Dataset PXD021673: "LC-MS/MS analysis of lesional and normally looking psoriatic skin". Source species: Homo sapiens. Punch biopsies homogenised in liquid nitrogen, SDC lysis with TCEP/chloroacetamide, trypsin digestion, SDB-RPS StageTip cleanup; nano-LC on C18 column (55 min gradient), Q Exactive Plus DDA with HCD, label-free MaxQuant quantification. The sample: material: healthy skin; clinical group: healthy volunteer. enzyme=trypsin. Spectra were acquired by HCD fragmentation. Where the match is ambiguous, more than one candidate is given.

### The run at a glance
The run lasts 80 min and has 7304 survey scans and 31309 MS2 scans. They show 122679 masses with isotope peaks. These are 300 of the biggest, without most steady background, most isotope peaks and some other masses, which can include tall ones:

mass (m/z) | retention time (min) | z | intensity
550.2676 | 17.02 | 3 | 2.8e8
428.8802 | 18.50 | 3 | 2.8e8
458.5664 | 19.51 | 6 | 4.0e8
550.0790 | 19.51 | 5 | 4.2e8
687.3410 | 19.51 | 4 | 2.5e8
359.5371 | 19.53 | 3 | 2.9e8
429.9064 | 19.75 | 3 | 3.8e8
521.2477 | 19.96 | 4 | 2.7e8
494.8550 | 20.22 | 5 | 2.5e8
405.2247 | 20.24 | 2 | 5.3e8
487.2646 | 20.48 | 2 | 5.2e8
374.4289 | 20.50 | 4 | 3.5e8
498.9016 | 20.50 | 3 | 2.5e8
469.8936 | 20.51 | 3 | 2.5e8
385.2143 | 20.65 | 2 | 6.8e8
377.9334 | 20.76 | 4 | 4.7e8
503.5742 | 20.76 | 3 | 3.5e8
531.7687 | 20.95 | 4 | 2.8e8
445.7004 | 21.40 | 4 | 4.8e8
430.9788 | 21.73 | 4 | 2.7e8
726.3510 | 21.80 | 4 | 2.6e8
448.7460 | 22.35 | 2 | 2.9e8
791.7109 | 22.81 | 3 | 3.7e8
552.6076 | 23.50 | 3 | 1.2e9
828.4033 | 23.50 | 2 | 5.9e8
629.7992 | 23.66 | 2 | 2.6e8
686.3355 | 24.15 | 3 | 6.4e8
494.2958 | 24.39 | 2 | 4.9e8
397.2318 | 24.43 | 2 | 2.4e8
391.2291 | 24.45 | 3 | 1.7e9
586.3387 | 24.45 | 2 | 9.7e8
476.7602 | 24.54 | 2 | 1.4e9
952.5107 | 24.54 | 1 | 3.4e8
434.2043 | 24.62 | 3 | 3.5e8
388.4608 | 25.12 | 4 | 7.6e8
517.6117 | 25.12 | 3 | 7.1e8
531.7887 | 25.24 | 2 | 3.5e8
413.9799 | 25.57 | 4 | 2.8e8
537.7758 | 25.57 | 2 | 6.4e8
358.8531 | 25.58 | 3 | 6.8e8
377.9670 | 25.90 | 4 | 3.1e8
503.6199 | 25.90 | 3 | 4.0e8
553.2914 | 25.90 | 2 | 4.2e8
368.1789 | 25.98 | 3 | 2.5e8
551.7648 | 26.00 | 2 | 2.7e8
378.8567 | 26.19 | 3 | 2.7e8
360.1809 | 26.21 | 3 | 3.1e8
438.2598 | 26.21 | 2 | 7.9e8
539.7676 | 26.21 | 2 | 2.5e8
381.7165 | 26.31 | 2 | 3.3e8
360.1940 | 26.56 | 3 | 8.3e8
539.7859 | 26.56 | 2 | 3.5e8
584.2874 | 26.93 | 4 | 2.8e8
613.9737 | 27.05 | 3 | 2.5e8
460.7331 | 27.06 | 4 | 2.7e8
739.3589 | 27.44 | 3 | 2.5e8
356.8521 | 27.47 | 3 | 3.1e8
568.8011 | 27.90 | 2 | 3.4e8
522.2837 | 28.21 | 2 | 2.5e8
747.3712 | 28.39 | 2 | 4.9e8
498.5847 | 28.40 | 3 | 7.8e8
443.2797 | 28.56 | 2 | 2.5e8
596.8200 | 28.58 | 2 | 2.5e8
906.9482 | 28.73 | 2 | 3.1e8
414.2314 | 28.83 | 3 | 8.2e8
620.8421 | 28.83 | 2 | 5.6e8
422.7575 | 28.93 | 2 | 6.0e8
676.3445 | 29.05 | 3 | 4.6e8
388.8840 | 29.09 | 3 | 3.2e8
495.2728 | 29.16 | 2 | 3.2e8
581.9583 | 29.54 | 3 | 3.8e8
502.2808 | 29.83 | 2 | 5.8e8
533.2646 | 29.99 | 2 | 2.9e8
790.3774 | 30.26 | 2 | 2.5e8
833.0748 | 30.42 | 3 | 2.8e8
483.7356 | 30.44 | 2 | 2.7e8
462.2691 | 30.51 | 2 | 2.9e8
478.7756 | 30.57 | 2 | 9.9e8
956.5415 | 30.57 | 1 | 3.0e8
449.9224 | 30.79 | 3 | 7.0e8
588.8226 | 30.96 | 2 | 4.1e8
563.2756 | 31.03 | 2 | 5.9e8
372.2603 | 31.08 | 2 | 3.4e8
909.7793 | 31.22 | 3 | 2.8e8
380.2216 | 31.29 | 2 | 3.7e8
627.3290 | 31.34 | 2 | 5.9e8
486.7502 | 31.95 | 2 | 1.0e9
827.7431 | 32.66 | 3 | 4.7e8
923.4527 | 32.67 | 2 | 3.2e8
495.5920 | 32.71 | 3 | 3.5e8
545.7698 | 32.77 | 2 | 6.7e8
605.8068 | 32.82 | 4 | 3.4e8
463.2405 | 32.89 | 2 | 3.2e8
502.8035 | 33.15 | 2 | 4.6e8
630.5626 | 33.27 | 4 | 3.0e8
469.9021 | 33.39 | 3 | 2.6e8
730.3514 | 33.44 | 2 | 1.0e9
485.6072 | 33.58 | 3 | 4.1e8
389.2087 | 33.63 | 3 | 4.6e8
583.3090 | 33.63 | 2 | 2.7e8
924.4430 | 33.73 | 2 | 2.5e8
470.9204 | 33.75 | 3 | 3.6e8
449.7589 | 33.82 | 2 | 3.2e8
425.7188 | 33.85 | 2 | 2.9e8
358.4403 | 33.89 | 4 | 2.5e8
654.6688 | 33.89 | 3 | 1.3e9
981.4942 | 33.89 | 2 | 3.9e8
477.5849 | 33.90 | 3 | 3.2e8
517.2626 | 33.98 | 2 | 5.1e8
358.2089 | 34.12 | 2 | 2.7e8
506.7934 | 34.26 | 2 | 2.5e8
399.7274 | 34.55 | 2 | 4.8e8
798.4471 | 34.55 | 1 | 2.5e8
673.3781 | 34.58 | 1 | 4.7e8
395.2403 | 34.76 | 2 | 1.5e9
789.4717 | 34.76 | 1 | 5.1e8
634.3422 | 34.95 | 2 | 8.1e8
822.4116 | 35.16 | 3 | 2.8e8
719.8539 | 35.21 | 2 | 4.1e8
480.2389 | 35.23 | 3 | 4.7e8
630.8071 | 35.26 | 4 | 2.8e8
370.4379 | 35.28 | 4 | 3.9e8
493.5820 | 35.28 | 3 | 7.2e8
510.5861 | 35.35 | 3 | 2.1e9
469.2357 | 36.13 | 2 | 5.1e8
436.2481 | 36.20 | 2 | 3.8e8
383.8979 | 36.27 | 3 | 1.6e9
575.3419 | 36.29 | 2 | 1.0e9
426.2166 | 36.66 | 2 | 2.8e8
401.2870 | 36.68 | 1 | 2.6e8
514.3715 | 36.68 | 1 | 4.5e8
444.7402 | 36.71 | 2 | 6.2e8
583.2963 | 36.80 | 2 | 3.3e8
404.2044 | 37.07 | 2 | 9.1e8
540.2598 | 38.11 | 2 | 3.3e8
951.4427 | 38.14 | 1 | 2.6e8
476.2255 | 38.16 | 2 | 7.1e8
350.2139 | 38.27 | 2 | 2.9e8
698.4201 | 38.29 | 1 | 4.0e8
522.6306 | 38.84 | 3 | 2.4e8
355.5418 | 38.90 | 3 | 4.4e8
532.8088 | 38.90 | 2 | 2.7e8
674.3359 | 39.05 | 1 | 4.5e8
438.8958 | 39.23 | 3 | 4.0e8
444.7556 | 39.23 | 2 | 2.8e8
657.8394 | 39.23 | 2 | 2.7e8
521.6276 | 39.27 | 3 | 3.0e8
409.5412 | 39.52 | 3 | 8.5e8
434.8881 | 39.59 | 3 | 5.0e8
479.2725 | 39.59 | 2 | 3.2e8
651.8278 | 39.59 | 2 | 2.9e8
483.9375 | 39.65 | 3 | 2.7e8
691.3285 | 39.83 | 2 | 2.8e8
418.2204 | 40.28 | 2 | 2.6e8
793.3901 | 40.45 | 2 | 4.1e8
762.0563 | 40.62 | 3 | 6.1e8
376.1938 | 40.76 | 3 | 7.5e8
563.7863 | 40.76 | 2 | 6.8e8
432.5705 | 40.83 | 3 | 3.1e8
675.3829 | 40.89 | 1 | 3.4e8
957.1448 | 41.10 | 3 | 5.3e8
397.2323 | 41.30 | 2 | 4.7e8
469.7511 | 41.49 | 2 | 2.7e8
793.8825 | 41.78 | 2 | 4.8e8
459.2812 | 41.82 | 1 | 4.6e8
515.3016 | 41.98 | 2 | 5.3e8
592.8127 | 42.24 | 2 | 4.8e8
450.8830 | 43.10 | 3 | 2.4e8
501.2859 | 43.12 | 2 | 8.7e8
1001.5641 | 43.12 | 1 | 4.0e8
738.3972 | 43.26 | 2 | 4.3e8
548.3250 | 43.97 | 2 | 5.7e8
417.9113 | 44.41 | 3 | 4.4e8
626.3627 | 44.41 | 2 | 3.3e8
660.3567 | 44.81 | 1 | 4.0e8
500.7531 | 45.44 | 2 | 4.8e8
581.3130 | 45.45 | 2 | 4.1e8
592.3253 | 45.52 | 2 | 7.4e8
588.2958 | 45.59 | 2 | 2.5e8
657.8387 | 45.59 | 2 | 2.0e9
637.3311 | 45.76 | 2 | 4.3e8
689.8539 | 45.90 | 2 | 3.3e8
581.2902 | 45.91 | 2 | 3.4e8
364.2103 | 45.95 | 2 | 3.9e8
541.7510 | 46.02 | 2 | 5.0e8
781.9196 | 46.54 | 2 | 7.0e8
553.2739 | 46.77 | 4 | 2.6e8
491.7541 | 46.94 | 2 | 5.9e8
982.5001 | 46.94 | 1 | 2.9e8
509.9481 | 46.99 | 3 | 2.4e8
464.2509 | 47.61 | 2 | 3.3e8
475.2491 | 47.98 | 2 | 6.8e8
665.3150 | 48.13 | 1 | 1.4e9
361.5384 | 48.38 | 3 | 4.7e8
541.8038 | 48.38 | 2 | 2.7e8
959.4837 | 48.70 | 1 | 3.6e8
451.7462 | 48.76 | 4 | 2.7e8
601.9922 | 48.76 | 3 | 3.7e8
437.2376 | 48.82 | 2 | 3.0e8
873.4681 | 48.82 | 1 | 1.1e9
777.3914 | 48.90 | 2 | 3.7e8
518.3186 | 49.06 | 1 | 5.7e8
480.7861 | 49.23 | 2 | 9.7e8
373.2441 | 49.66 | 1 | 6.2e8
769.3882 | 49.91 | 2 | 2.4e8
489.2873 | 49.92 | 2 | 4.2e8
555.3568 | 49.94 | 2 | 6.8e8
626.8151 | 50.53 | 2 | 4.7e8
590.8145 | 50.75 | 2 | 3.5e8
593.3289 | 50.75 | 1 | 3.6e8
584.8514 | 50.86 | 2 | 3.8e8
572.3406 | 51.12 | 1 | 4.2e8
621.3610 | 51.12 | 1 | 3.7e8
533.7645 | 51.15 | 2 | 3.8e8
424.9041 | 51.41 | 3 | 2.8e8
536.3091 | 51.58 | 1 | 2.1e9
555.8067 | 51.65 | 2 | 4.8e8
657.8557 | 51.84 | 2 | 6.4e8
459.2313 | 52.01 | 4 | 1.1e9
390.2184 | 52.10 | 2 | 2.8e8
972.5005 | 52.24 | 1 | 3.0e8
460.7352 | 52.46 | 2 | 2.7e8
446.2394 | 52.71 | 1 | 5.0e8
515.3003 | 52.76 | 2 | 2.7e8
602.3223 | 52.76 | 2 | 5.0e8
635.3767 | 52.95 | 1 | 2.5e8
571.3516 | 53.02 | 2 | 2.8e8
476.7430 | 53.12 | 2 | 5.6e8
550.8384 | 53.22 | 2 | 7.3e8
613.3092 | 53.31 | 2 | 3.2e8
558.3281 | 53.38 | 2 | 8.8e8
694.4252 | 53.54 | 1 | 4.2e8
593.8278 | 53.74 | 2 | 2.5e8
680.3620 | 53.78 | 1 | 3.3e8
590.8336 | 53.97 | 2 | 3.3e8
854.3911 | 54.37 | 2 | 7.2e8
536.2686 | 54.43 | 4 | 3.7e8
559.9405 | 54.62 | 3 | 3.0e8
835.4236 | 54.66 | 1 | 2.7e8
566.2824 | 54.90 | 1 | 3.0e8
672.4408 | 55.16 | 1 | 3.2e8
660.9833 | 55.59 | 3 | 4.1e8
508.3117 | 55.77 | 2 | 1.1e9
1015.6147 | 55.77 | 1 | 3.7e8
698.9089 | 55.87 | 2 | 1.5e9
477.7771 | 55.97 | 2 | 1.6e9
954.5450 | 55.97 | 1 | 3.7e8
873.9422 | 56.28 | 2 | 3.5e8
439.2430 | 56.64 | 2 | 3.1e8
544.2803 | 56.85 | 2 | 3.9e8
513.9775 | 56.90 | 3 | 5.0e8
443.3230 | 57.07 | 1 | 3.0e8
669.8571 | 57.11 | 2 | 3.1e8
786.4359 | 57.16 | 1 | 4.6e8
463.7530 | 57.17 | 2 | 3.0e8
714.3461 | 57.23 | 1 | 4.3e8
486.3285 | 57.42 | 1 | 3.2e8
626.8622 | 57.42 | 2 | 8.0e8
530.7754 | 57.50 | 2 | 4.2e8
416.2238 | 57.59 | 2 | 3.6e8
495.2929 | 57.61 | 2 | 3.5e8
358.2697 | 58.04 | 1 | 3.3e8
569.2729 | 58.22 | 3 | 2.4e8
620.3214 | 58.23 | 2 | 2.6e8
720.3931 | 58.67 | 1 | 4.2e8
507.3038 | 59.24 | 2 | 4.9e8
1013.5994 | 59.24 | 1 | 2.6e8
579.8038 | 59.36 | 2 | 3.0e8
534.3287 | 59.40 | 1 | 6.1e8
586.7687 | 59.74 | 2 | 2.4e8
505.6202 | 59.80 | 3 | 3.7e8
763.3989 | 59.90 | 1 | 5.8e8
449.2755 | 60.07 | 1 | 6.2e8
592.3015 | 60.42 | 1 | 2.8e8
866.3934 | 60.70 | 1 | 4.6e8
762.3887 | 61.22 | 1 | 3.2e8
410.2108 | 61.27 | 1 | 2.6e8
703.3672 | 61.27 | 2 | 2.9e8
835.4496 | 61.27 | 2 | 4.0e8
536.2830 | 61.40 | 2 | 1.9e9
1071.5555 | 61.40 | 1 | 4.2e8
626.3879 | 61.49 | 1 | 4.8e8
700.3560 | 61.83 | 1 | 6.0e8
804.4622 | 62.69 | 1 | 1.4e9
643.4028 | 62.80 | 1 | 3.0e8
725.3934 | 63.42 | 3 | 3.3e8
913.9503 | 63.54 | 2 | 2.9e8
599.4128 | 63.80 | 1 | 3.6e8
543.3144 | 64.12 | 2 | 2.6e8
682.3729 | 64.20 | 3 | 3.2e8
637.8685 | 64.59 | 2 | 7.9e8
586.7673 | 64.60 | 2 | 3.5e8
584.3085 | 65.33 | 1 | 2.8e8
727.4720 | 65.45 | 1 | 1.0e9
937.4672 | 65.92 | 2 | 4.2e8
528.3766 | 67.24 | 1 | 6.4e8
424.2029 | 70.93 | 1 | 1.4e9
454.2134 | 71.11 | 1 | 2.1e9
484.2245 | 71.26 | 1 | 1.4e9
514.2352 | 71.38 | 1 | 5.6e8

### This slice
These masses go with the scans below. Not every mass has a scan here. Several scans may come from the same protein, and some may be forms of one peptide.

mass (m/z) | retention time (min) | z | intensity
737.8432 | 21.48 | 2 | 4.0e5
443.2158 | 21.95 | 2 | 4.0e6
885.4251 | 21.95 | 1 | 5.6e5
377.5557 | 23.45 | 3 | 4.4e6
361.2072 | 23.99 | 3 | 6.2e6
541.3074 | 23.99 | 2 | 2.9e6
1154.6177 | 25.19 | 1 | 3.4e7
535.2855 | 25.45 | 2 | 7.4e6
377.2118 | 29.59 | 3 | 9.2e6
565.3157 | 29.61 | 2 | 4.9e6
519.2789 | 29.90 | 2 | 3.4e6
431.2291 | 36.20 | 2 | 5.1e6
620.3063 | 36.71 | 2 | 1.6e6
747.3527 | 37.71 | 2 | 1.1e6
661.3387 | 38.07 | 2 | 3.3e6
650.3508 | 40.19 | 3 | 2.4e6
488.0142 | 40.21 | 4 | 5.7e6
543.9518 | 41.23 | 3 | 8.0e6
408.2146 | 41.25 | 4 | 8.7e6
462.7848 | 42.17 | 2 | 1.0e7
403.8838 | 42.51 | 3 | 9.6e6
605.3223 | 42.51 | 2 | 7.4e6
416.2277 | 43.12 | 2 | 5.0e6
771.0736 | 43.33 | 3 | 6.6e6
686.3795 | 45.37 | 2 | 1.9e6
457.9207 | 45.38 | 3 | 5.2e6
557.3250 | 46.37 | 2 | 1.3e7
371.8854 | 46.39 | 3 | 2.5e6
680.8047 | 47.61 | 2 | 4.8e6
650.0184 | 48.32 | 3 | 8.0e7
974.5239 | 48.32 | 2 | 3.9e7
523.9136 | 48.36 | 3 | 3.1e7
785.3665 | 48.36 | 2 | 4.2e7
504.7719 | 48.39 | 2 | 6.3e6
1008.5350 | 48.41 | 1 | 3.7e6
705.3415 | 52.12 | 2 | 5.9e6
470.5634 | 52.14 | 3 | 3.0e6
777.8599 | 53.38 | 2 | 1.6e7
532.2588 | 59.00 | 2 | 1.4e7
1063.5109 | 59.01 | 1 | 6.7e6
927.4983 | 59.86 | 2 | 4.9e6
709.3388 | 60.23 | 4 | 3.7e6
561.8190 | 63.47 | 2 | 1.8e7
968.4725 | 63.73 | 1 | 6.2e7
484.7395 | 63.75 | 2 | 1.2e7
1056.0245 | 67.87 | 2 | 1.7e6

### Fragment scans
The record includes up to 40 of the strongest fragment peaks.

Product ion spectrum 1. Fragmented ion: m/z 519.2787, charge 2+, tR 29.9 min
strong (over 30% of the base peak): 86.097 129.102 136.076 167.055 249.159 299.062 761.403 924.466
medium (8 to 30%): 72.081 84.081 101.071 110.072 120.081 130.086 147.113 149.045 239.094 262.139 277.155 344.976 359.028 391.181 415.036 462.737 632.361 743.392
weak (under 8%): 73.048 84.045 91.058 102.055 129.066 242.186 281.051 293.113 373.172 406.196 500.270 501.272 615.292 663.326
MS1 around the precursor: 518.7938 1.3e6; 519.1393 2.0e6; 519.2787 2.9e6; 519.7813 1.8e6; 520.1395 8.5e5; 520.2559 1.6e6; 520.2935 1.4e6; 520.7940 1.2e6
First choice: IYELKEDK, probability 0.99
Protein: Neutrophil gelatinase-associated lipocalin (LCN2, P80188)
Interpreted peaks:
84.05  E-H2O immonium
84.08  K-NH3 immonium
86.10  L/I immonium
102.06  E immonium
129.10  y1-H2O
130.09  y1-NH3
136.08  Y immonium
147.11  y1
242.19  int. LK
249.16  a2
262.14  y2
277.16  b2
293.11  int. YE
373.17  y3-H2O
391.18  y3
406.20  b3
462.74  y7^2
500.27  int. ELKE
501.27  b4-H2O
632.36  y5
743.39  y6-H2O
761.40  y6
924.47  y7

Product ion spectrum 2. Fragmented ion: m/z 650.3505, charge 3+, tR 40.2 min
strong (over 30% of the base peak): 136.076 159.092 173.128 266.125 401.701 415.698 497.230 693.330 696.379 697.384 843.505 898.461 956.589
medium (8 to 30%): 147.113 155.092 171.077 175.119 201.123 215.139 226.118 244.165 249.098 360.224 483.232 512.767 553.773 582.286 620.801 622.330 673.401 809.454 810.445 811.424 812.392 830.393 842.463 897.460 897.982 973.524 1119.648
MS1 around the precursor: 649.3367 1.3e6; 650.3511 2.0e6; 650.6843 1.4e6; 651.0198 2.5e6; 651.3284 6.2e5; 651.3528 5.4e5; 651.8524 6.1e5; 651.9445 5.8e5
First choice: HQAQIDHYLGLANKNVK, probability 0.99
Protein: Reticulon-4 (RTN4, Q9NQC3)
Interpreted peaks:
136.08  Y immonium
147.11  y1
249.10  b2-NH3
266.13  b2
360.22  y3
415.70  b7^2
497.23  b8^2
553.77  b9^2
582.29  b10^2
673.40  y6
693.33  b6
830.39  b7
842.46  y15^2
843.51  y8
897.98  y16-NH3^2
956.59  y9
1119.65  y10

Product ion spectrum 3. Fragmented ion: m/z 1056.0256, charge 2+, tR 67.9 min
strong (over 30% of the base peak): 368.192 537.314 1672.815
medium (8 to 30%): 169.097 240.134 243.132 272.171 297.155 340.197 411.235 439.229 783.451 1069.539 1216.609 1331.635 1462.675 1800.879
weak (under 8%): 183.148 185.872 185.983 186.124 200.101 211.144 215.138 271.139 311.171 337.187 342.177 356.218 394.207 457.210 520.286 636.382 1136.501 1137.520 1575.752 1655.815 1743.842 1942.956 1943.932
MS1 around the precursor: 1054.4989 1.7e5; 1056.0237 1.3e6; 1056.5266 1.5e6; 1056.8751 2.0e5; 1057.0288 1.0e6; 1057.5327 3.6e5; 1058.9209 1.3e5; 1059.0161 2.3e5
First choice: APAAGAPLMDFGNDFVPPAPR, probability 0.99
Protein: Reticulon-4 (RTN4, Q9NQC3)
Interpreted peaks:
169.10  b2
183.15  int. PL-CO
200.10  int. AAG
211.14  int. PL
240.13  b3
271.14  int. AAGA
272.17  y2
297.16  int. PAAG
311.17  b4
340.20  a5
368.19  b5
411.24  a6
439.23  b6
457.21  int. PLMD
520.29  y5-NH3
537.31  y5
636.38  y6
783.45  y7
1069.54  y10
1216.61  y11
1331.64  y12
1462.68  y13
1575.75  y14
1672.82  y15
1743.84  y16
1800.88  y17
1942.96  y19

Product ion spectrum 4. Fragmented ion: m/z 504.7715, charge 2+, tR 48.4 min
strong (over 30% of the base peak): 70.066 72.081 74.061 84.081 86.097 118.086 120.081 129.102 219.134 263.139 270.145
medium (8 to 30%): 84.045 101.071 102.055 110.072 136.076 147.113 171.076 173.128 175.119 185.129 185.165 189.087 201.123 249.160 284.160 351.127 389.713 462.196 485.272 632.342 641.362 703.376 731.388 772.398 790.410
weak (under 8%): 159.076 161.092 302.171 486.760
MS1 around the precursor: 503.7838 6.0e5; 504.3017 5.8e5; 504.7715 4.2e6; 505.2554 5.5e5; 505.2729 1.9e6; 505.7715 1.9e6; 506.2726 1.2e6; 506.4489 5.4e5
First choice: KLQDFASTV, probability 0.99
Protein: Myosin-11 (MYH11, P35749)
Interpreted peaks:
72.08  V immonium
74.06  T immonium
84.05  Q-NH3 immonium
84.08  K-NH3 immonium
86.10  L/I immonium
101.07  Q immonium
118.09  y1
120.08  F immonium
159.08  int. AS
161.09  int. ST-CO
171.08  int. ST-H2O
189.09  int. ST
201.12  y2-H2O
219.13  y2
462.20  int. QDFA
485.27  b4
632.34  b5
703.38  b6
772.40  b7-H2O
790.41  b7

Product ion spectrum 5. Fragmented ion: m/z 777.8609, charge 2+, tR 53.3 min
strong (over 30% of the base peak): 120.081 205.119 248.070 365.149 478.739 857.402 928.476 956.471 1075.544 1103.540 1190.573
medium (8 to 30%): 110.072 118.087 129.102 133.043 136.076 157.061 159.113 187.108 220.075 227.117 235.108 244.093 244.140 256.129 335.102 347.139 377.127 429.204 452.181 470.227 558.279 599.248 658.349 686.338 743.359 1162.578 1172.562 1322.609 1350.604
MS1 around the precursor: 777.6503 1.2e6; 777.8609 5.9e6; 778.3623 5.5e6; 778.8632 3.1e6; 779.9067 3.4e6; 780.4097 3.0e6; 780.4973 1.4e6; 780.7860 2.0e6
First choice: SRWQQGNVFSC(cam)SV, probability 0.99
Protein: Immunoglobulin gamma-1 heavy chain (P0DOX5) (or a close relative)
Interpreted peaks:
118.09  y1
120.08  F immonium
133.04  C(cam) immonium
187.11  y2-H2O
205.12  y2
220.08  int. SC(cam)-CO
227.12  b2-NH3
235.11  int. FS
244.14  b2
248.07  int. SC(cam)
335.10  int. SC(cam)S
347.14  y3-H2O
365.15  y3
429.20  b7^2
452.18  y4
470.23  b8-NH3^2
478.74  b8^2
558.28  b4
599.25  y5
686.34  b5
743.36  b6
857.40  b7
928.48  a8
956.47  b8
1075.54  a9
1103.54  b9
1162.58  a10
1172.56  b10-H2O
1190.57  b10
1322.61  a11
1350.60  b11

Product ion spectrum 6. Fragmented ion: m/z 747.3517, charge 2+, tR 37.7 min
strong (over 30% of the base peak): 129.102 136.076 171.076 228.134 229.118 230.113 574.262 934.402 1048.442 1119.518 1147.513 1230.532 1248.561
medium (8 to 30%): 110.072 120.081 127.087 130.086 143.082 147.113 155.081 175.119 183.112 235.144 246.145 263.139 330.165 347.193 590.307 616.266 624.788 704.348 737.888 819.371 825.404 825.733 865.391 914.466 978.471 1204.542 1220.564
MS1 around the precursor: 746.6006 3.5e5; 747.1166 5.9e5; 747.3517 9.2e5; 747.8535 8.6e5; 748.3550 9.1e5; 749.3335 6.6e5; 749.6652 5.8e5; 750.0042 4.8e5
First choice: RFNTANDDNVTQV, probability 0.99
Protein: Catalase (CAT, P04040)
Interpreted peaks:
120.08  F immonium
228.13  y2-H2O
229.12  y2-NH3
230.11  int. TQ
246.15  y2
330.17  y3-NH3
347.19  y3
574.26  b10^2
590.31  b5
616.27  b11-NH3^2
624.79  b11^2
704.35  b6
819.37  b7
934.40  b8
1048.44  b9
1119.52  a10
1147.51  b10
1220.56  a11
1248.56  b11

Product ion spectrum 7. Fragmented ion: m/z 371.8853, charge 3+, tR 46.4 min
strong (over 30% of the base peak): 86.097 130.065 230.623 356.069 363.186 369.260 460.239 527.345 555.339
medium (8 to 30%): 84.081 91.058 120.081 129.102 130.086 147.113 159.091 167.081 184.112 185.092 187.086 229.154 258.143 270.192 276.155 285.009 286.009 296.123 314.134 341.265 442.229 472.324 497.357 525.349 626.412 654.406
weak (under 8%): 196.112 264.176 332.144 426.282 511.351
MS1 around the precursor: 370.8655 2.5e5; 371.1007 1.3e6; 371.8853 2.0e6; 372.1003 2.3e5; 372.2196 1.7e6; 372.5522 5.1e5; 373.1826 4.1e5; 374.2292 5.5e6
First choice: RLVWVPSEK, probability 0.99
Protein: Myosin-11 (MYH11, P35749)
Interpreted peaks:
84.08  K-NH3 immonium
86.10  L/I immonium
129.10  y1-H2O
130.09  y1-NH3
147.11  y1
159.09  W immonium
167.08  int. PS-H2O
185.09  int. PS
230.62  y4^2
258.14  y2-H2O
270.19  b2
276.16  y2
296.12  int. PSE-H2O
314.13  int. PSE
341.27  a3
363.19  y3
369.26  b3
442.23  y4-H2O
460.24  y4
527.35  a4
555.34  b4
626.41  a5
654.41  b5

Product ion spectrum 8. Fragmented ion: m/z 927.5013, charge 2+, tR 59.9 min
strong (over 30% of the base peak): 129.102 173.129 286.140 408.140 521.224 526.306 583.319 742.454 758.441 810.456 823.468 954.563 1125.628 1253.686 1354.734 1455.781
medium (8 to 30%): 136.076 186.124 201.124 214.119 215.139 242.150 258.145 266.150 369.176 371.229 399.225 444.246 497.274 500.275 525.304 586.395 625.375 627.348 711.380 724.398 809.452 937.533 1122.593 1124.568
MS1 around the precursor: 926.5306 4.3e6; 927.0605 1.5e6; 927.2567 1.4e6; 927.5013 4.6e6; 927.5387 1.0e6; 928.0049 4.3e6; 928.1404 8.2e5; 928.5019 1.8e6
First choice: ADVLTTGAGNPVGDKLNVI, probability 0.90
Protein: Catalase (CAT, P04040)
Interpreted peaks:
186.12  int. NV-CO
214.12  int. NV
215.14  int. LT
258.15  a3
286.14  b3
369.18  int. PVGD
371.23  a4
399.23  b4
497.27  int. PVGDK
500.28  b5
586.40  y5
627.35  y13^2
758.44  y7
937.53  y9-NH3
954.56  y9
1125.63  y11
1253.69  y13
1354.73  y14
1455.78  y15

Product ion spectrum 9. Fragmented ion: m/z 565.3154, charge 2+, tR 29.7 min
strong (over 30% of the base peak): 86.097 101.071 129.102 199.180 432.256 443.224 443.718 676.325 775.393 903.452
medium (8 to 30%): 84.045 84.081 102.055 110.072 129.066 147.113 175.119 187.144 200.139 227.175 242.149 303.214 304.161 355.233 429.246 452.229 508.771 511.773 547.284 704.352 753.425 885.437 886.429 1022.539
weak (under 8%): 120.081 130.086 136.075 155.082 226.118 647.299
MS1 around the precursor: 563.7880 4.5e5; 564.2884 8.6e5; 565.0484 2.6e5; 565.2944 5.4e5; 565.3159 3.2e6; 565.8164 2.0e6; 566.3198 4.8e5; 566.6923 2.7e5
First choice: LLQVEDERK, probability 0.99
Protein: Myosin-11 (MYH11, P35749)
Interpreted peaks:
84.05  E-H2O immonium
84.08  K-NH3 immonium
86.10  L/I immonium
101.07  Q immonium
102.06  E immonium
129.10  y1-H2O
130.09  y1-NH3
147.11  y1
199.18  a2
227.18  b2
242.15  int. LQ
303.21  y2
355.23  b3
432.26  y3
443.22  y7-H2O^2
443.72  y7-NH3^2
452.23  y7^2
508.77  y8^2
547.28  y4
676.33  y5
775.39  y6
885.44  y7-H2O
886.43  y7-NH3
903.45  y7

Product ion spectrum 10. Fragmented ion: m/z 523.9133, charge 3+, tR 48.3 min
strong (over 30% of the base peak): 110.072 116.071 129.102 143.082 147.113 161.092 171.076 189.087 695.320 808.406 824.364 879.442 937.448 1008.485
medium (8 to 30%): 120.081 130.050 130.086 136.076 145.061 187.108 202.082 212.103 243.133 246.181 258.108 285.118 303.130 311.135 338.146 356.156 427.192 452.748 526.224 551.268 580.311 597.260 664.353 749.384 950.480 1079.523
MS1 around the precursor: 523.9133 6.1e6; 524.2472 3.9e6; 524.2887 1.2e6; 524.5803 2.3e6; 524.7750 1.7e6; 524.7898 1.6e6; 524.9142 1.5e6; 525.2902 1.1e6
First choice: STSGGTAALGC(gsh)LVK, probability 0.85; or none of these, probability 0.15
Protein: Immunoglobulin gamma-1 heavy chain (P0DOX5) (or a close relative)
Interpreted peaks:
129.10  y1-H2O
130.09  y1-NH3
147.11  y1
161.09  a2
171.08  b2-H2O
189.09  b2
202.08  int. SGG
246.18  y2
258.11  b3-H2O
303.13  int. TSGG
824.36  y5
937.45  y6
1008.49  y7
1079.52  y8

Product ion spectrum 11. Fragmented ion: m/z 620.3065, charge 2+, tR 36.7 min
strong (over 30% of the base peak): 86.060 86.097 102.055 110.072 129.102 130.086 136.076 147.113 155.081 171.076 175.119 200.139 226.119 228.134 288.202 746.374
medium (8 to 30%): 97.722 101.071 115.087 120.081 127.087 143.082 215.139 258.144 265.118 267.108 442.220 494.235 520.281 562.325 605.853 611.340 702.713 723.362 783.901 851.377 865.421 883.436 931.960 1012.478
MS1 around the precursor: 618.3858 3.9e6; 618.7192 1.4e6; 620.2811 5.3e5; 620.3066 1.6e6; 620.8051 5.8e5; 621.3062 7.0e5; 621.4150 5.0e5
First choice: NLEHPEMLEK, probability 0.99
Protein: Glutathione S-transferase kappa 1 (GSTK1, Q9Y2Q3)
Interpreted peaks:
86.10  L/I immonium
102.06  E immonium
110.07  H immonium
129.10  y1-H2O
130.09  y1-NH3
147.11  y1
200.14  a2
228.13  b2
258.14  y2-H2O
267.11  int. EH
442.22  y7^2
494.24  b4
520.28  y4
746.37  y6
851.38  b7
865.42  y7-H2O
883.44  y7
1012.48  y8

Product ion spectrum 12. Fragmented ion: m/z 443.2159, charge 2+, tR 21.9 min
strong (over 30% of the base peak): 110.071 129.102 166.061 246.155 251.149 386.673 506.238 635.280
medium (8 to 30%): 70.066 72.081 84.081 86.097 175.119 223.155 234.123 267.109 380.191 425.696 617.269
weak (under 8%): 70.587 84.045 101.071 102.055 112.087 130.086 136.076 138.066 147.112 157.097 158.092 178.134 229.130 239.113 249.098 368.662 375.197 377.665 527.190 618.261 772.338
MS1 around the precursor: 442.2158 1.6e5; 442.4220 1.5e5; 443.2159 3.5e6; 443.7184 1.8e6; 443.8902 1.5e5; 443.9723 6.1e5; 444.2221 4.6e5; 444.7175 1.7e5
First choice: LHEMEAR, probability 0.99
Protein: Myosin-11 (MYH11, P35749)
Interpreted peaks:
84.05  E-H2O immonium
86.10  L/I immonium
102.06  E immonium
110.07  H immonium
112.09  R-NH3 immonium
158.09  y1-NH3
175.12  y1
223.16  a2
229.13  y2-NH3
239.11  int. HE-CO
246.16  y2
249.10  int. HE-H2O
251.15  b2
267.11  int. HE
375.20  y3
377.67  y6-H2O^2
380.19  b3
386.67  y6^2
506.24  y4
527.19  int. HEME
617.27  y5-H2O
635.28  y5
772.34  y6

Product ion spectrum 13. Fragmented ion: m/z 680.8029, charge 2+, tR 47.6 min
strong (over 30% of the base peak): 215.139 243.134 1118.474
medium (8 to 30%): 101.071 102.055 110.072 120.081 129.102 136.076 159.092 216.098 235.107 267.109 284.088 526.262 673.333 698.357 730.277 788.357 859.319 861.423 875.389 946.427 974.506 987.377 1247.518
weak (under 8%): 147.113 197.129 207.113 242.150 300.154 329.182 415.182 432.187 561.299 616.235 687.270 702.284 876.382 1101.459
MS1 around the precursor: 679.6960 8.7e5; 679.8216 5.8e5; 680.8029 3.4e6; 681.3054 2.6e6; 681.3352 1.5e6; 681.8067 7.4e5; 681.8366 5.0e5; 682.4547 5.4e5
First choice: LEGDASDFHEQI, probability 0.99
Protein: Myosin-11 (MYH11, P35749)
Interpreted peaks:
101.07  Q immonium
102.06  E immonium
110.07  H immonium
120.08  F immonium
215.14  a2
242.15  y2-H2O
243.13  b2
267.11  int. HE
300.15  b3
415.18  b4
526.26  y4
673.33  y5
788.36  y6
875.39  y7
946.43  y8
1118.47  y10
1247.52  y11

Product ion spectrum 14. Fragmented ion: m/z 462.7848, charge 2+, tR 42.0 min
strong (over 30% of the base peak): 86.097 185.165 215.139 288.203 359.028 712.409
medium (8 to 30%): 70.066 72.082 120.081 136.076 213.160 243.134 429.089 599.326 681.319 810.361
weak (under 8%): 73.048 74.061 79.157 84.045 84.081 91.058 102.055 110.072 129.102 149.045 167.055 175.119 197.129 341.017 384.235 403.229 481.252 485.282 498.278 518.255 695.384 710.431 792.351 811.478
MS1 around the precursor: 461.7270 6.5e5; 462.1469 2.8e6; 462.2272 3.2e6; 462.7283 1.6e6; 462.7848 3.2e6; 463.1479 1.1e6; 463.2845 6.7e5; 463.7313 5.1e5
First choice: LVLNRNPV, probability 0.99
Protein: Catalase (CAT, P04040)
Interpreted peaks:
70.07  P immonium
72.08  V immonium
86.10  L/I immonium
185.17  a2
197.13  y2-H2O
213.16  b2
215.14  y2
384.24  int. LNR
485.28  y4
498.28  int. LNRN
599.33  y5
695.38  y6-NH3
710.43  b6
712.41  y6
811.48  y7

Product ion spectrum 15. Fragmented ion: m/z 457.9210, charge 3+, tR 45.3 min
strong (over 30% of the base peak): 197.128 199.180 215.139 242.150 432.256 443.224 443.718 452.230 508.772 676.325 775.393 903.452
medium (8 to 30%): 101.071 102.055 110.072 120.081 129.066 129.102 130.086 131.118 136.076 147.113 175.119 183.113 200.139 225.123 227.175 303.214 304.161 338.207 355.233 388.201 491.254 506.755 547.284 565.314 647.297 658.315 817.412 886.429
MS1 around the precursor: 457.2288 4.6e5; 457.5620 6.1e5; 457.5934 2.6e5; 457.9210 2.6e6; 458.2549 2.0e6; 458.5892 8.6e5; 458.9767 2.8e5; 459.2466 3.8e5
Against scan 9, the neutral mass is about 242.12 Da heavier. Shared peaks include scan 9's y2, y3, y4, y5, y6, y7, y7^2 and y8^2.
First choice: EILLQVEDERK, probability 0.99
Protein: Myosin-11 (MYH11, P35749)
Interpreted peaks:
101.07  Q immonium
102.06  a1
129.10  y1-H2O
130.09  y1-NH3
147.11  y1
199.18  int. IL-CO
215.14  a2
225.12  b2-H2O
227.18  int. IL
242.15  int. LQ
303.21  y2
338.21  b3-H2O
355.23  int. LLQ
388.20  y6^2
432.26  y3
443.22  y7-H2O^2
443.72  y7-NH3^2
452.23  y7^2
508.77  y8^2
547.28  y4
565.31  y9^2
658.32  y5-H2O
676.33  y5
775.39  y6
886.43  y7-NH3
903.45  y7

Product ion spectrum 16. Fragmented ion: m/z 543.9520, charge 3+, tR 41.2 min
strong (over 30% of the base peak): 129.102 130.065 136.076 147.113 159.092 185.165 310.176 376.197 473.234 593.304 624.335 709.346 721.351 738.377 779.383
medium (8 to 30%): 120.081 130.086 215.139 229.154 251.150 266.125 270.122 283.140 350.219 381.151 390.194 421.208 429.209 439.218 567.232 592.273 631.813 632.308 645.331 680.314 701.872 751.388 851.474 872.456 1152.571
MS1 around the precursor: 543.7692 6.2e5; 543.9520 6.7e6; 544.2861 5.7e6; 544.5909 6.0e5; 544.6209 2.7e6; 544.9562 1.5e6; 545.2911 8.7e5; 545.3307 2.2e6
First choice: VLHQDWLNGKEYK, probability 0.99
Protein: Immunoglobulin gamma-1 heavy chain (P0DOX5) (or a close relative)
Interpreted peaks:
129.10  y1-H2O
130.09  y1-NH3
136.08  Y immonium
147.11  y1
159.09  W immonium
185.17  a2
251.15  int. LH
266.13  int. HQ
310.18  y2
350.22  b3
381.15  int. HQD
390.19  b6^2
421.21  y3-H2O
429.21  int. NGKE
439.22  y3
473.23  y11^3
567.23  int. HQDW
593.30  b5
624.34  y5
631.81  y10-H2O^2
632.31  y10-NH3^2
709.35  y11^2
721.35  y6-NH3
738.38  y6
751.39  a6
779.38  b6
1152.57  y9

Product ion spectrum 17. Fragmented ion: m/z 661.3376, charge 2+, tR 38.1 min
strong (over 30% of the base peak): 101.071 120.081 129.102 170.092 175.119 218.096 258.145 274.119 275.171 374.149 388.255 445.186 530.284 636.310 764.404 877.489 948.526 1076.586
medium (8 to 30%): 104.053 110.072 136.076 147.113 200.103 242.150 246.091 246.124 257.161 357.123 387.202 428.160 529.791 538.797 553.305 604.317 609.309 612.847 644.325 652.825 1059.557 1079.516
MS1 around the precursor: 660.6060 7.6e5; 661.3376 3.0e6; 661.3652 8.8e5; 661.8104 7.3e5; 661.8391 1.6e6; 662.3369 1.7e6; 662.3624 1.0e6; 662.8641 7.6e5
First choice: NMQALKGQFER, probability 0.99
Protein: Myosin-11 (MYH11, P35749)
Interpreted peaks:
101.07  Q immonium
104.05  M immonium
120.08  F immonium
175.12  y1
200.10  int. QA
218.10  a2
246.09  b2
357.12  b3-NH3
374.15  b3
428.16  b4-NH3
445.19  b4
529.79  y9-H2O^2
530.28  y9-NH3^2
538.80  y9^2
604.32  y10^2
636.31  y5
652.83  parent-NH3^2
764.40  y6
877.49  y7
948.53  y8
1059.56  y9-NH3
1076.59  y9

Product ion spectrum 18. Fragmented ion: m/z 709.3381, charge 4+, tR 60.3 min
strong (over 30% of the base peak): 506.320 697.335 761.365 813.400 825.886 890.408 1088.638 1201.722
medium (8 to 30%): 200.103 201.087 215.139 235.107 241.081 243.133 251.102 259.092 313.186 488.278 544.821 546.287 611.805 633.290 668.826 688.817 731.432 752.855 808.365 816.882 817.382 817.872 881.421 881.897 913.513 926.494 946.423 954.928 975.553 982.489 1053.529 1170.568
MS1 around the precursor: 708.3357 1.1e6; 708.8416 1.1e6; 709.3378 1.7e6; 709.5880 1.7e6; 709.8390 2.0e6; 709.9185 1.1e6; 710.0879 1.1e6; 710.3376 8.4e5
First choice: IAQLEEELEEEQGNMEAMSDRVRK, probability 0.90
Protein: Myosin-11 (MYH11, P35749)
Interpreted peaks:
200.10  int. AQ
201.09  int. EA
215.14  int. LE-CO
241.08  int. EE-H2O
243.13  int. LE
259.09  int. EE
313.19  b3
546.29  y9^2
611.81  y10^2
668.83  y11^2
688.82  y12-NH3^2
697.34  y12^2
752.86  y13-NH3^2
761.37  y13^2
813.40  b7
816.88  y14-H2O^2
817.38  y14-NH3^2
825.89  y14^2
881.90  y15-NH3^2
890.41  y15^2
946.42  y16-NH3^2
954.93  y16^2

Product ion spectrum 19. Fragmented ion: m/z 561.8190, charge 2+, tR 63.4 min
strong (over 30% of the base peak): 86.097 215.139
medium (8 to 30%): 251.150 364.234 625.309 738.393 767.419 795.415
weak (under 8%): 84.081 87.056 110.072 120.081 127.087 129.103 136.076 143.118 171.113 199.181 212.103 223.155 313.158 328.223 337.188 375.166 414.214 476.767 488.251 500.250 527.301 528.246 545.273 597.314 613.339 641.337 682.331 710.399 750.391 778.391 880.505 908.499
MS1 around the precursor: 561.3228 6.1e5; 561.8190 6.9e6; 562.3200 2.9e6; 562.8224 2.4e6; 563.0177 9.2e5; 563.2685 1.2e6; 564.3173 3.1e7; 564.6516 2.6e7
First choice: LGPNYLHIPV, probability 0.55; or none of these, probability 0.45
Protein: Catalase (CAT, P04040), if the peptide is right
Interpreted peaks:
86.10  L/I immonium
87.06  N immonium
110.07  H immonium
136.08  Y immonium
143.12  a2
171.11  b2
212.10  int. PN
215.14  y2
223.16  int. LH-CO
251.15  int. LH
328.22  y3
364.23  int. LHI
375.17  int. PNY
414.21  int. YLH
476.77  y8^2
488.25  int. PNYL
527.30  int. YLHI
528.25  b5-NH3
545.27  b5
625.31  int. PNYLH
738.39  int. PNYLHI
767.42  a7
778.39  b7-NH3
795.42  b7
880.51  a8
908.50  b8

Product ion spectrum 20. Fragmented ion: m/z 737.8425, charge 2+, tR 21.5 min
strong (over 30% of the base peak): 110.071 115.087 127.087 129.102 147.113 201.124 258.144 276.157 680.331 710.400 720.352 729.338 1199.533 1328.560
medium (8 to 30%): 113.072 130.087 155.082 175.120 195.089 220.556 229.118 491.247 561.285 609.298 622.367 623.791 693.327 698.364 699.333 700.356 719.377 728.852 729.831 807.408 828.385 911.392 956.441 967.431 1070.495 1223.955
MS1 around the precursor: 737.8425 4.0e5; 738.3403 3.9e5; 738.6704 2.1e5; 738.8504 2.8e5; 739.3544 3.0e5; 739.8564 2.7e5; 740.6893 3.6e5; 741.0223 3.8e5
First choice: DLQARDEQNEEK, probability 0.98
Protein: Myosin-11 (MYH11, P35749)
Interpreted peaks:
129.10  y1-H2O
130.09  y1-NH3
147.11  y1
201.12  a2
229.12  b2
258.14  y2-H2O
276.16  y2
623.79  y10^2
680.33  y11^2
699.33  b6
729.34  parent-NH3^2
828.39  b7
956.44  b8
1070.50  b9
1199.53  b10
1328.56  b11

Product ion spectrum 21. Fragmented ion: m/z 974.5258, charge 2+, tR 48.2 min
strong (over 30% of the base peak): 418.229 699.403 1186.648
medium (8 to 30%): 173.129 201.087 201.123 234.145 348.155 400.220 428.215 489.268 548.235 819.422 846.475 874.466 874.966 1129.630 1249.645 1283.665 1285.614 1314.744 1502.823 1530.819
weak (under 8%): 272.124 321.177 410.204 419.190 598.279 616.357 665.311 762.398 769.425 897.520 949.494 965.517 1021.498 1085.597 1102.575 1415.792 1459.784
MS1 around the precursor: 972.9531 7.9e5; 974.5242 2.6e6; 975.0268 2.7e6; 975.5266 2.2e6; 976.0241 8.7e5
First choice: TVSSASTKGPSVFPLAPSSK, probability 0.99
Protein: Immunoglobulin gamma-1 heavy chain (P0DOX5)
Interpreted peaks:
173.13  a2
201.12  b2
234.15  y2
272.12  int. PSS
321.18  y3
400.22  y4-H2O
418.23  y4
428.22  b5-H2O
489.27  y5
699.40  y7
762.40  b8
819.42  b9
846.48  y8
874.47  y18^2
874.97  y18^2 M+1
965.52  parent-H2O^2
1102.58  b12
1129.63  y11
1186.65  y12
1249.65  b13
1314.74  y13
1415.79  y14
1459.78  b15
1502.82  y15
1530.82  b16

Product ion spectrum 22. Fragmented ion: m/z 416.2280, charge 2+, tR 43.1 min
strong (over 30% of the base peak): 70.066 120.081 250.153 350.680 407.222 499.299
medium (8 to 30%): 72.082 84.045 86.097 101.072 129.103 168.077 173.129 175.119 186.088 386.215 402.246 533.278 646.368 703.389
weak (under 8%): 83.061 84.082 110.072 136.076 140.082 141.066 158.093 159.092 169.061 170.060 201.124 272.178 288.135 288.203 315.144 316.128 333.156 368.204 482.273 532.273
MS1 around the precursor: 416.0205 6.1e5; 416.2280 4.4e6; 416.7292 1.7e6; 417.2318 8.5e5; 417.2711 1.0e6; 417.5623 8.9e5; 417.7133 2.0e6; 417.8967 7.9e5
First choice: QGFPNRI, probability 0.99
Protein: Myosin-11 (MYH11, P35749) (or a close relative)
Interpreted peaks:
70.07  P immonium
84.05  Q-NH3 immonium
86.10  L/I immonium
101.07  a1
120.08  F immonium
158.09  a2
168.08  b2-H2O
169.06  b2-NH3
186.09  b2
250.15  y4^2
288.20  y2
315.14  b3-H2O
316.13  b3-NH3
333.16  b3
350.68  b6^2
368.20  int. PNR
402.25  y3
407.22  parent-H2O^2
482.27  y4-NH3
499.30  y4
646.37  y5
703.39  y6

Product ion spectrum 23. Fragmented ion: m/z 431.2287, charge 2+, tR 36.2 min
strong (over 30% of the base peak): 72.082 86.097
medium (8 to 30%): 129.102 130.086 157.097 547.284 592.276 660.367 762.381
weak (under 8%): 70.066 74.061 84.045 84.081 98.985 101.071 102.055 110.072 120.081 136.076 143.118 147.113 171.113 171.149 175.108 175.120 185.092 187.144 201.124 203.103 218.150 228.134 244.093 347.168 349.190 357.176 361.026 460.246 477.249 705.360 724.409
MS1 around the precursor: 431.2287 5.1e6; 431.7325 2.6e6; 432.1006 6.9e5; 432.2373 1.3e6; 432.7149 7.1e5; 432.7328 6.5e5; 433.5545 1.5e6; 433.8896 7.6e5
First choice: VGLDQMAK, probability 0.99
Protein: Myosin-11 (MYH11, P35749)
Interpreted peaks:
72.08  V immonium
84.05  Q-NH3 immonium
84.08  K-NH3 immonium
86.10  L/I immonium
101.07  Q immonium
129.10  a2
130.09  y1-NH3
143.12  int. GL-CO
147.11  y1
157.10  b2
171.11  int. GL
201.12  y2-NH3
218.15  y2
244.09  int. DQ
349.19  y3
357.18  int. LDQ
477.25  y4
592.28  y5
705.36  y6
762.38  y7

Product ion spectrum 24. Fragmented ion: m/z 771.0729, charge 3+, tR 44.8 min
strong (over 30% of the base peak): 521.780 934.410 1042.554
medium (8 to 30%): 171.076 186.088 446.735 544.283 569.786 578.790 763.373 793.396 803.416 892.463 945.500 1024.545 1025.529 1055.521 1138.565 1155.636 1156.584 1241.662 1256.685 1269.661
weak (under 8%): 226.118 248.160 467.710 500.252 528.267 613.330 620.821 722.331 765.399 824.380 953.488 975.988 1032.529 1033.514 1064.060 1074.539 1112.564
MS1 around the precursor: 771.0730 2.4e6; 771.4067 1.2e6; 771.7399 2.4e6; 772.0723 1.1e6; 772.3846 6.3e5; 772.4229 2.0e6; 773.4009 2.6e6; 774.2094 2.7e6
First choice: GQPREPQVYTLPPSRDELTK, probability 0.90
Protein: Immunoglobulin gamma-1 heavy chain (P0DOX5) (or a close relative)
Interpreted peaks:
186.09  b2
226.12  int. QP
248.16  y2
446.74  b8^2
521.78  y9^2
528.27  b9^2
569.79  b10-H2O^2
578.79  b10^2
765.40  parent-NH3^3
793.40  b7
892.46  b8
945.50  y8
975.99  b17^2
1024.55  y9-H2O
1025.53  y9-NH3
1032.53  b18^2
1042.55  y9
1055.52  b9
1074.54  b19-NH3^2
1138.57  b10-H2O
1155.64  y10
1156.58  b10
1241.66  a11
1256.69  y11
1269.66  b11

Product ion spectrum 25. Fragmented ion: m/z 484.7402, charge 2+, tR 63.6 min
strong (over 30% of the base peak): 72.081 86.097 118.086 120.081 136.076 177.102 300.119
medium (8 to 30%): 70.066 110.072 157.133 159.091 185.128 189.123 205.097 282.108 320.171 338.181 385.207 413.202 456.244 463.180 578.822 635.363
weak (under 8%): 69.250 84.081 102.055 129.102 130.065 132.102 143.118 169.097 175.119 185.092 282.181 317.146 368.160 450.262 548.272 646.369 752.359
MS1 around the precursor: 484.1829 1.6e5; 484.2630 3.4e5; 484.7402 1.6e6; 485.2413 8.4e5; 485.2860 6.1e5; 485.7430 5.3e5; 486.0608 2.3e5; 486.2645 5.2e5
First choice: GFYPSDIAV, probability 0.95
Protein: Immunoglobulin gamma-1 heavy chain (P0DOX5) (or a close relative)
Interpreted peaks:
70.07  P immonium
72.08  V immonium
86.10  L/I immonium
118.09  y1
120.08  F immonium
136.08  Y immonium
157.13  int. IA-CO
177.10  a2
185.09  int. PS
185.13  int. IA
189.12  y2
205.10  b2
282.11  int. PSD-H2O
300.12  int. PSD
368.16  b3
413.20  int. PSDI
463.18  int. YPSD

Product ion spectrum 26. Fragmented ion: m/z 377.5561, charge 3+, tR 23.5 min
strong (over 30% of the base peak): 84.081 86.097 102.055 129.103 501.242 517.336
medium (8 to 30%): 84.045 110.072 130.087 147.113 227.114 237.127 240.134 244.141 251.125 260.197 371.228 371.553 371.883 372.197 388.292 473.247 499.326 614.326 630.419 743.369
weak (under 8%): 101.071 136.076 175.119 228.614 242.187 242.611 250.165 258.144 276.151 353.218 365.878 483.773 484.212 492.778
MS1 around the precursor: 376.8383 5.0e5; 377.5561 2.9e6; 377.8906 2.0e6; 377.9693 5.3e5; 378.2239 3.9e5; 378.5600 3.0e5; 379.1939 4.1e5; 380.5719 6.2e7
First choice: SRQELEKLK, probability 0.99
Protein: Myosin-11 (MYH11, P35749)
Interpreted peaks:
84.05  E-H2O immonium
84.08  K-NH3 immonium
86.10  L/I immonium
101.07  Q immonium
102.06  E immonium
129.10  y1-H2O
130.09  y1-NH3
147.11  y1
227.11  b2-NH3
240.13  int. EK-H2O
242.19  y2-H2O
242.61  b4-NH3^2
244.14  b2
250.17  y4-H2O^2
251.13  b4^2
258.14  int. EK
260.20  y2
371.23  y6-H2O^2
371.55  parent-H2O^3
371.88  parent-NH3^3
372.20  b3
388.29  y3
473.25  a4
483.77  b8-H2O^2
484.21  b4-NH3
492.78  b8^2
499.33  y4-H2O
501.24  b4
517.34  y4
614.33  b5
630.42  y5
743.37  b6

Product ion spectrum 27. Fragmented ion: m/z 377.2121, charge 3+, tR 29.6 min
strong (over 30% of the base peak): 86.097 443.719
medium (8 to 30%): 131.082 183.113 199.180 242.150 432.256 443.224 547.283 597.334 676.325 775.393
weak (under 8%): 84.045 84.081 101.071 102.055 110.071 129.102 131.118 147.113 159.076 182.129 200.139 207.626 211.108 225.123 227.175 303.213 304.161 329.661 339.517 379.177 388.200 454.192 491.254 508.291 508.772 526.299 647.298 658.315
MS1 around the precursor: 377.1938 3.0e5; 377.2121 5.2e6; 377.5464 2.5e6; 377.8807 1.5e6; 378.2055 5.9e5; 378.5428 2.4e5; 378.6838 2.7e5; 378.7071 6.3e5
The same neutral mass as scan 9, at another charge and at about the same time. Shared peaks include scan 9's b2, y1, y2, y3, y4, y5, y6 and y8^2.
First choice: LLQVEDERK, probability 0.99
Protein: Myosin-11 (MYH11, P35749)
Interpreted peaks:
84.05  E-H2O immonium
84.08  K-NH3 immonium
86.10  L/I immonium
101.07  Q immonium
102.06  E immonium
129.10  y1-H2O
147.11  y1
199.18  a2
207.63  y3-H2O^2
227.18  b2
242.15  int. LQ
303.21  y2
329.66  y5-H2O^2
339.52  y8^3
388.20  y6^2
432.26  y3
443.22  y7-H2O^2
443.72  y7-NH3^2
508.77  y8^2
547.28  y4
658.32  y5-H2O
676.33  y5
775.39  y6

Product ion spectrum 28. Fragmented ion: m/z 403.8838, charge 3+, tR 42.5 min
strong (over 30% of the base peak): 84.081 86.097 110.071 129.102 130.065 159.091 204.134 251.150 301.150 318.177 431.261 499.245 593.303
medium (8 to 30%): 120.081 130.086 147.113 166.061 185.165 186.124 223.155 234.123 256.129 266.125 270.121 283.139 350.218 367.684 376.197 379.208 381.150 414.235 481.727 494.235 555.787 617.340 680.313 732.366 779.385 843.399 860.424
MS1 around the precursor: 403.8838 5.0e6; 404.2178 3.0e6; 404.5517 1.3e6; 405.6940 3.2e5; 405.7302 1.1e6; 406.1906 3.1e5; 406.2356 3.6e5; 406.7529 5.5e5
Relative to scan 16, the neutral mass is about 420.20 Da lighter. Recurring here: scan 16's b3, b5, b6 and y1. Shifted by that mass, divided by the ion's charge: scan 16's y5 to 204.13 (y2 here), y6 to 318.18 (y3 here), y9 to 732.37 (y6 here), y11^2 to 499.25 (y8^2 here).
First choice: VLHQDWLNGK, probability 0.99
Protein: Immunoglobulin gamma-1 heavy chain (P0DOX5) (or a close relative)
Interpreted peaks:
84.08  K-NH3 immonium
86.10  L/I immonium
110.07  H immonium
129.10  y1-H2O
130.09  y1-NH3
147.11  y1
159.09  W immonium
185.17  a2
186.12  y2-H2O
204.13  y2
223.16  int. LH-CO
251.15  int. LH
266.13  int. HQ
301.15  y3-NH3
318.18  y3
350.22  b3
379.21  int. LHQ
381.15  int. HQD
414.24  y4-NH3
431.26  y4
494.24  int. LHQD
499.25  y8^2
555.79  y9^2
593.30  b5
617.34  y5
732.37  y6
779.39  b6
843.40  y7-NH3
860.42  y7

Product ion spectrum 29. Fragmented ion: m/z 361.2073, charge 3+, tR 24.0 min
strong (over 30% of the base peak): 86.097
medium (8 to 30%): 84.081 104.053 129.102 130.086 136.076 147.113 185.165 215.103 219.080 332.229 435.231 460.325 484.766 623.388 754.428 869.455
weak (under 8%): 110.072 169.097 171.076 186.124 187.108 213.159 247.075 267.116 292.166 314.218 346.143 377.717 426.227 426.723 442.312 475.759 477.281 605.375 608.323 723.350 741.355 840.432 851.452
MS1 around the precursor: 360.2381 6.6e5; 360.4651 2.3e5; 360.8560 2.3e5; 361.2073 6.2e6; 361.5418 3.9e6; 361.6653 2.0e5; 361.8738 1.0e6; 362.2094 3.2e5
First choice: IVDMYKGKK, probability 0.99
Protein: Myosin-11 (MYH11, P35749)
Interpreted peaks:
84.08  K-NH3 immonium
86.10  L/I immonium
104.05  M immonium
129.10  y1-H2O
130.09  y1-NH3
136.08  Y immonium
147.11  y1
185.17  a2
186.12  int. KG
187.11  int. VD-CO
213.16  b2
215.10  int. VD
219.08  int. DM-CO
247.08  int. DM
292.17  int. YK
314.22  y3-H2O
332.23  y3
346.14  int. VDM
377.72  y6^2
426.23  y7-H2O^2
435.23  y7^2
442.31  y4-H2O
460.33  y4
475.76  y8-H2O^2
477.28  int. YKGK
484.77  y8^2
623.39  y5
754.43  y6
851.45  y7-H2O
869.46  y7

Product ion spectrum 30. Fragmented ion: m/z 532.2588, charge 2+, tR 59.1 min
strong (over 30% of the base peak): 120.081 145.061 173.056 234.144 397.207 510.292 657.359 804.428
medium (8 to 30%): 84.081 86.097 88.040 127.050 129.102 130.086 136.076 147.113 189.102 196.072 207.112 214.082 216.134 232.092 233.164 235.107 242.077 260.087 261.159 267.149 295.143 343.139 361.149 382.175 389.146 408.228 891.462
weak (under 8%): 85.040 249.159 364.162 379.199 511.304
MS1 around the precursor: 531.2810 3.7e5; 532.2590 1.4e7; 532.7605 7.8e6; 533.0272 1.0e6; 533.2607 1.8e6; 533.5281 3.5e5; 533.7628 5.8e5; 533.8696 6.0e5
First choice: DGSFFLYSK, probability 0.99
Protein: Immunoglobulin gamma-1 heavy chain (P0DOX5) (or a close relative)
Interpreted peaks:
84.08  K-NH3 immonium
86.10  L/I immonium
88.04  a1
120.08  F immonium
129.10  y1-H2O
130.09  y1-NH3
136.08  Y immonium
145.06  a2
147.11  y1
173.06  b2
207.11  int. SF-CO
216.13  y2-H2O
232.09  a3
233.16  int. FL-CO
234.14  y2
235.11  int. SF
242.08  b3-H2O
260.09  b3
261.16  int. FL
267.15  int. FF-CO
295.14  int. FF
364.16  int. SFF-H2O
379.20  y3-H2O
382.18  int. SFF
389.15  b4-H2O
397.21  y3
408.23  int. FFL
510.29  y4
657.36  y5
804.43  y6
891.46  y7

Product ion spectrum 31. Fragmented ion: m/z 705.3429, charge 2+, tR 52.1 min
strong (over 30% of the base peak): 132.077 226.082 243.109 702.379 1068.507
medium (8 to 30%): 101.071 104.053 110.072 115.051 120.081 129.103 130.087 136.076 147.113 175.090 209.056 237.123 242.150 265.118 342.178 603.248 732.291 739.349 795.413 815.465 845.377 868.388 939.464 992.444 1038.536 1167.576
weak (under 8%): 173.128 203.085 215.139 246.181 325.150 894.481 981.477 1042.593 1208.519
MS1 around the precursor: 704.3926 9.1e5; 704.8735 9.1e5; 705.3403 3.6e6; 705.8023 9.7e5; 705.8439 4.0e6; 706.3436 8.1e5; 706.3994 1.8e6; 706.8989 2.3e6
First choice: NQVSLTC(gsh)LVK, probability 0.85; or none of these, probability 0.15
Protein: Immunoglobulin gamma-1 heavy chain (P0DOX5) (or a close relative)
Interpreted peaks:
101.07  Q immonium
129.10  y1-H2O
130.09  y1-NH3
147.11  y1
215.14  int. LT
226.08  b2-NH3
243.11  b2
246.18  y2
325.15  b3-NH3
342.18  b3
868.39  y5
981.48  y6
1068.51  y7
1167.58  y8

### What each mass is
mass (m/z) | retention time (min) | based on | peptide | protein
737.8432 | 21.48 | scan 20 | DLQARDEQNEEK | MYH11
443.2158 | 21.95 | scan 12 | LHEMEAR | MYH11
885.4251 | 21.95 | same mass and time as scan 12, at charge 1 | LHEMEAR | MYH11
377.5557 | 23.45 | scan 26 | SRQELEKLK | MYH11
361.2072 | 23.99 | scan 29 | IVDMYKGKK | MYH11
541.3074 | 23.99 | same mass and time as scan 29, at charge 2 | IVDMYKGKK | MYH11
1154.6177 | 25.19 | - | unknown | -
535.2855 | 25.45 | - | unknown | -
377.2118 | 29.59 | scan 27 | LLQVEDERK | MYH11
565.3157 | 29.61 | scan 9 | LLQVEDERK | MYH11
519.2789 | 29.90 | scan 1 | IYELKEDK | LCN2
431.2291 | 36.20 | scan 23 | VGLDQMAK | MYH11
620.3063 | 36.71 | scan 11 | NLEHPEMLEK | GSTK1
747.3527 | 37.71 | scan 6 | RFNTANDDNVTQV | CAT
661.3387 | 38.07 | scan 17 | NMQALKGQFER | MYH11
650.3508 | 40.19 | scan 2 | HQAQIDHYLGLANKNVK | RTN4
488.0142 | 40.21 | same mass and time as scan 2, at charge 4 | HQAQIDHYLGLANKNVK | RTN4
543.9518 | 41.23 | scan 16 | VLHQDWLNGKEYK | Immunoglobulin gamma-1 heavy chain (P0DOX5) (or a close relative)
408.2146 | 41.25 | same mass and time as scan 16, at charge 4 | VLHQDWLNGKEYK | Immunoglobulin gamma-1 heavy chain (P0DOX5) (or a close relative)
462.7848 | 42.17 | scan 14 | LVLNRNPV | CAT
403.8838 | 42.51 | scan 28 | VLHQDWLNGK | Immunoglobulin gamma-1 heavy chain (P0DOX5) (or a close relative)
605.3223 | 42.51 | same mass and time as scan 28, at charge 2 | VLHQDWLNGK | Immunoglobulin gamma-1 heavy chain (P0DOX5) (or a close relative)
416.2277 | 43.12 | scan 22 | QGFPNRI | MYH11 (or a close relative)
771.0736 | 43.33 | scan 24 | GQPREPQVYTLPPSRDELTK | Immunoglobulin gamma-1 heavy chain (P0DOX5) (or a close relative)
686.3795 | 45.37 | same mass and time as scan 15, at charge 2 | EILLQVEDERK | MYH11
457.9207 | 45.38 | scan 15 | EILLQVEDERK | MYH11
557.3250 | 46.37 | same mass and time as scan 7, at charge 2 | RLVWVPSEK | MYH11
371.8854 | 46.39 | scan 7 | RLVWVPSEK | MYH11
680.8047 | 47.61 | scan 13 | LEGDASDFHEQI | MYH11
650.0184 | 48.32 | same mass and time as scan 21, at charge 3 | TVSSASTKGPSVFPLAPSSK | Immunoglobulin gamma-1 heavy chain (P0DOX5)
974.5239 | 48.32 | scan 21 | TVSSASTKGPSVFPLAPSSK | Immunoglobulin gamma-1 heavy chain (P0DOX5)
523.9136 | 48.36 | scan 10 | STSGGTAALGC(gsh)LVK | Immunoglobulin gamma-1 heavy chain (P0DOX5) (or a close relative)
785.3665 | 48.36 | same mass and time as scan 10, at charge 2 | STSGGTAALGC(gsh)LVK | Immunoglobulin gamma-1 heavy chain (P0DOX5) (or a close relative)
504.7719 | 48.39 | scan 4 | KLQDFASTV | MYH11
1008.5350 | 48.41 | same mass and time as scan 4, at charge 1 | KLQDFASTV | MYH11
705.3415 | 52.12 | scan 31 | NQVSLTC(gsh)LVK | Immunoglobulin gamma-1 heavy chain (P0DOX5) (or a close relative)
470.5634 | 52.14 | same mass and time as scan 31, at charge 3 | NQVSLTC(gsh)LVK | Immunoglobulin gamma-1 heavy chain (P0DOX5) (or a close relative)
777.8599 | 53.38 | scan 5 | SRWQQGNVFSC(cam)SV | Immunoglobulin gamma-1 heavy chain (P0DOX5) (or a close relative)
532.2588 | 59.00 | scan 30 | DGSFFLYSK | Immunoglobulin gamma-1 heavy chain (P0DOX5) (or a close relative)
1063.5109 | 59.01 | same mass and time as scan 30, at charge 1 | DGSFFLYSK | Immunoglobulin gamma-1 heavy chain (P0DOX5) (or a close relative)
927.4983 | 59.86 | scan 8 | ADVLTTGAGNPVGDKLNVI | CAT
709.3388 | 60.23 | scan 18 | IAQLEEELEEEQGNMEAMSDRVRK | MYH11
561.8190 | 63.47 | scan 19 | LGPNYLHIPV (uncertain) | CAT, if the peptide is right
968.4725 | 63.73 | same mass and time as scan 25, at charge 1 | GFYPSDIAV | Immunoglobulin gamma-1 heavy chain (P0DOX5) (or a close relative)
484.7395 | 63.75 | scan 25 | GFYPSDIAV | Immunoglobulin gamma-1 heavy chain (P0DOX5) (or a close relative)
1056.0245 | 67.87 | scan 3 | APAAGAPLMDFGNDFVPPAPR | RTN4

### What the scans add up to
- Scans 2 and 3: 2 peptides of Reticulon-4 (RTN4, Q9NQC3). These scans cover residues 71-91 and 1158-1174 of its 1192 residues.
- Scans 4, 7, 9, 12, 13, 15, 17, 18, 20, 22, 23, 26, 27 and 29: 13 peptides of Myosin-11 (MYH11, P35749). These scans cover residues 34-42, 138-146, 626-633, 713-719, 924-930, 1049-1057, 1060-1071, 1379-1387, 1568-1590, 1738-1761 and 1853-1863 of its 1972 residues. 1 of the peptides could also come from a close relative.
- Scans 5, 10, 16, 21, 24, 25, 28, 30 and 31: 9 peptides of Immunoglobulin gamma-1 heavy chain (P0DOX5). These scans cover residues 116-149, 310-322, 343-381, 403-411 and 417-429 of its 449 residues. 8 of the peptides could also come from a close relative.
- Scans 6, 8 and 14: 3 peptides of Catalase (CAT, P04040). These scans cover residues 24-42, 316-323 and 431-443 of its 527 residues. Scan 19 may belong here too.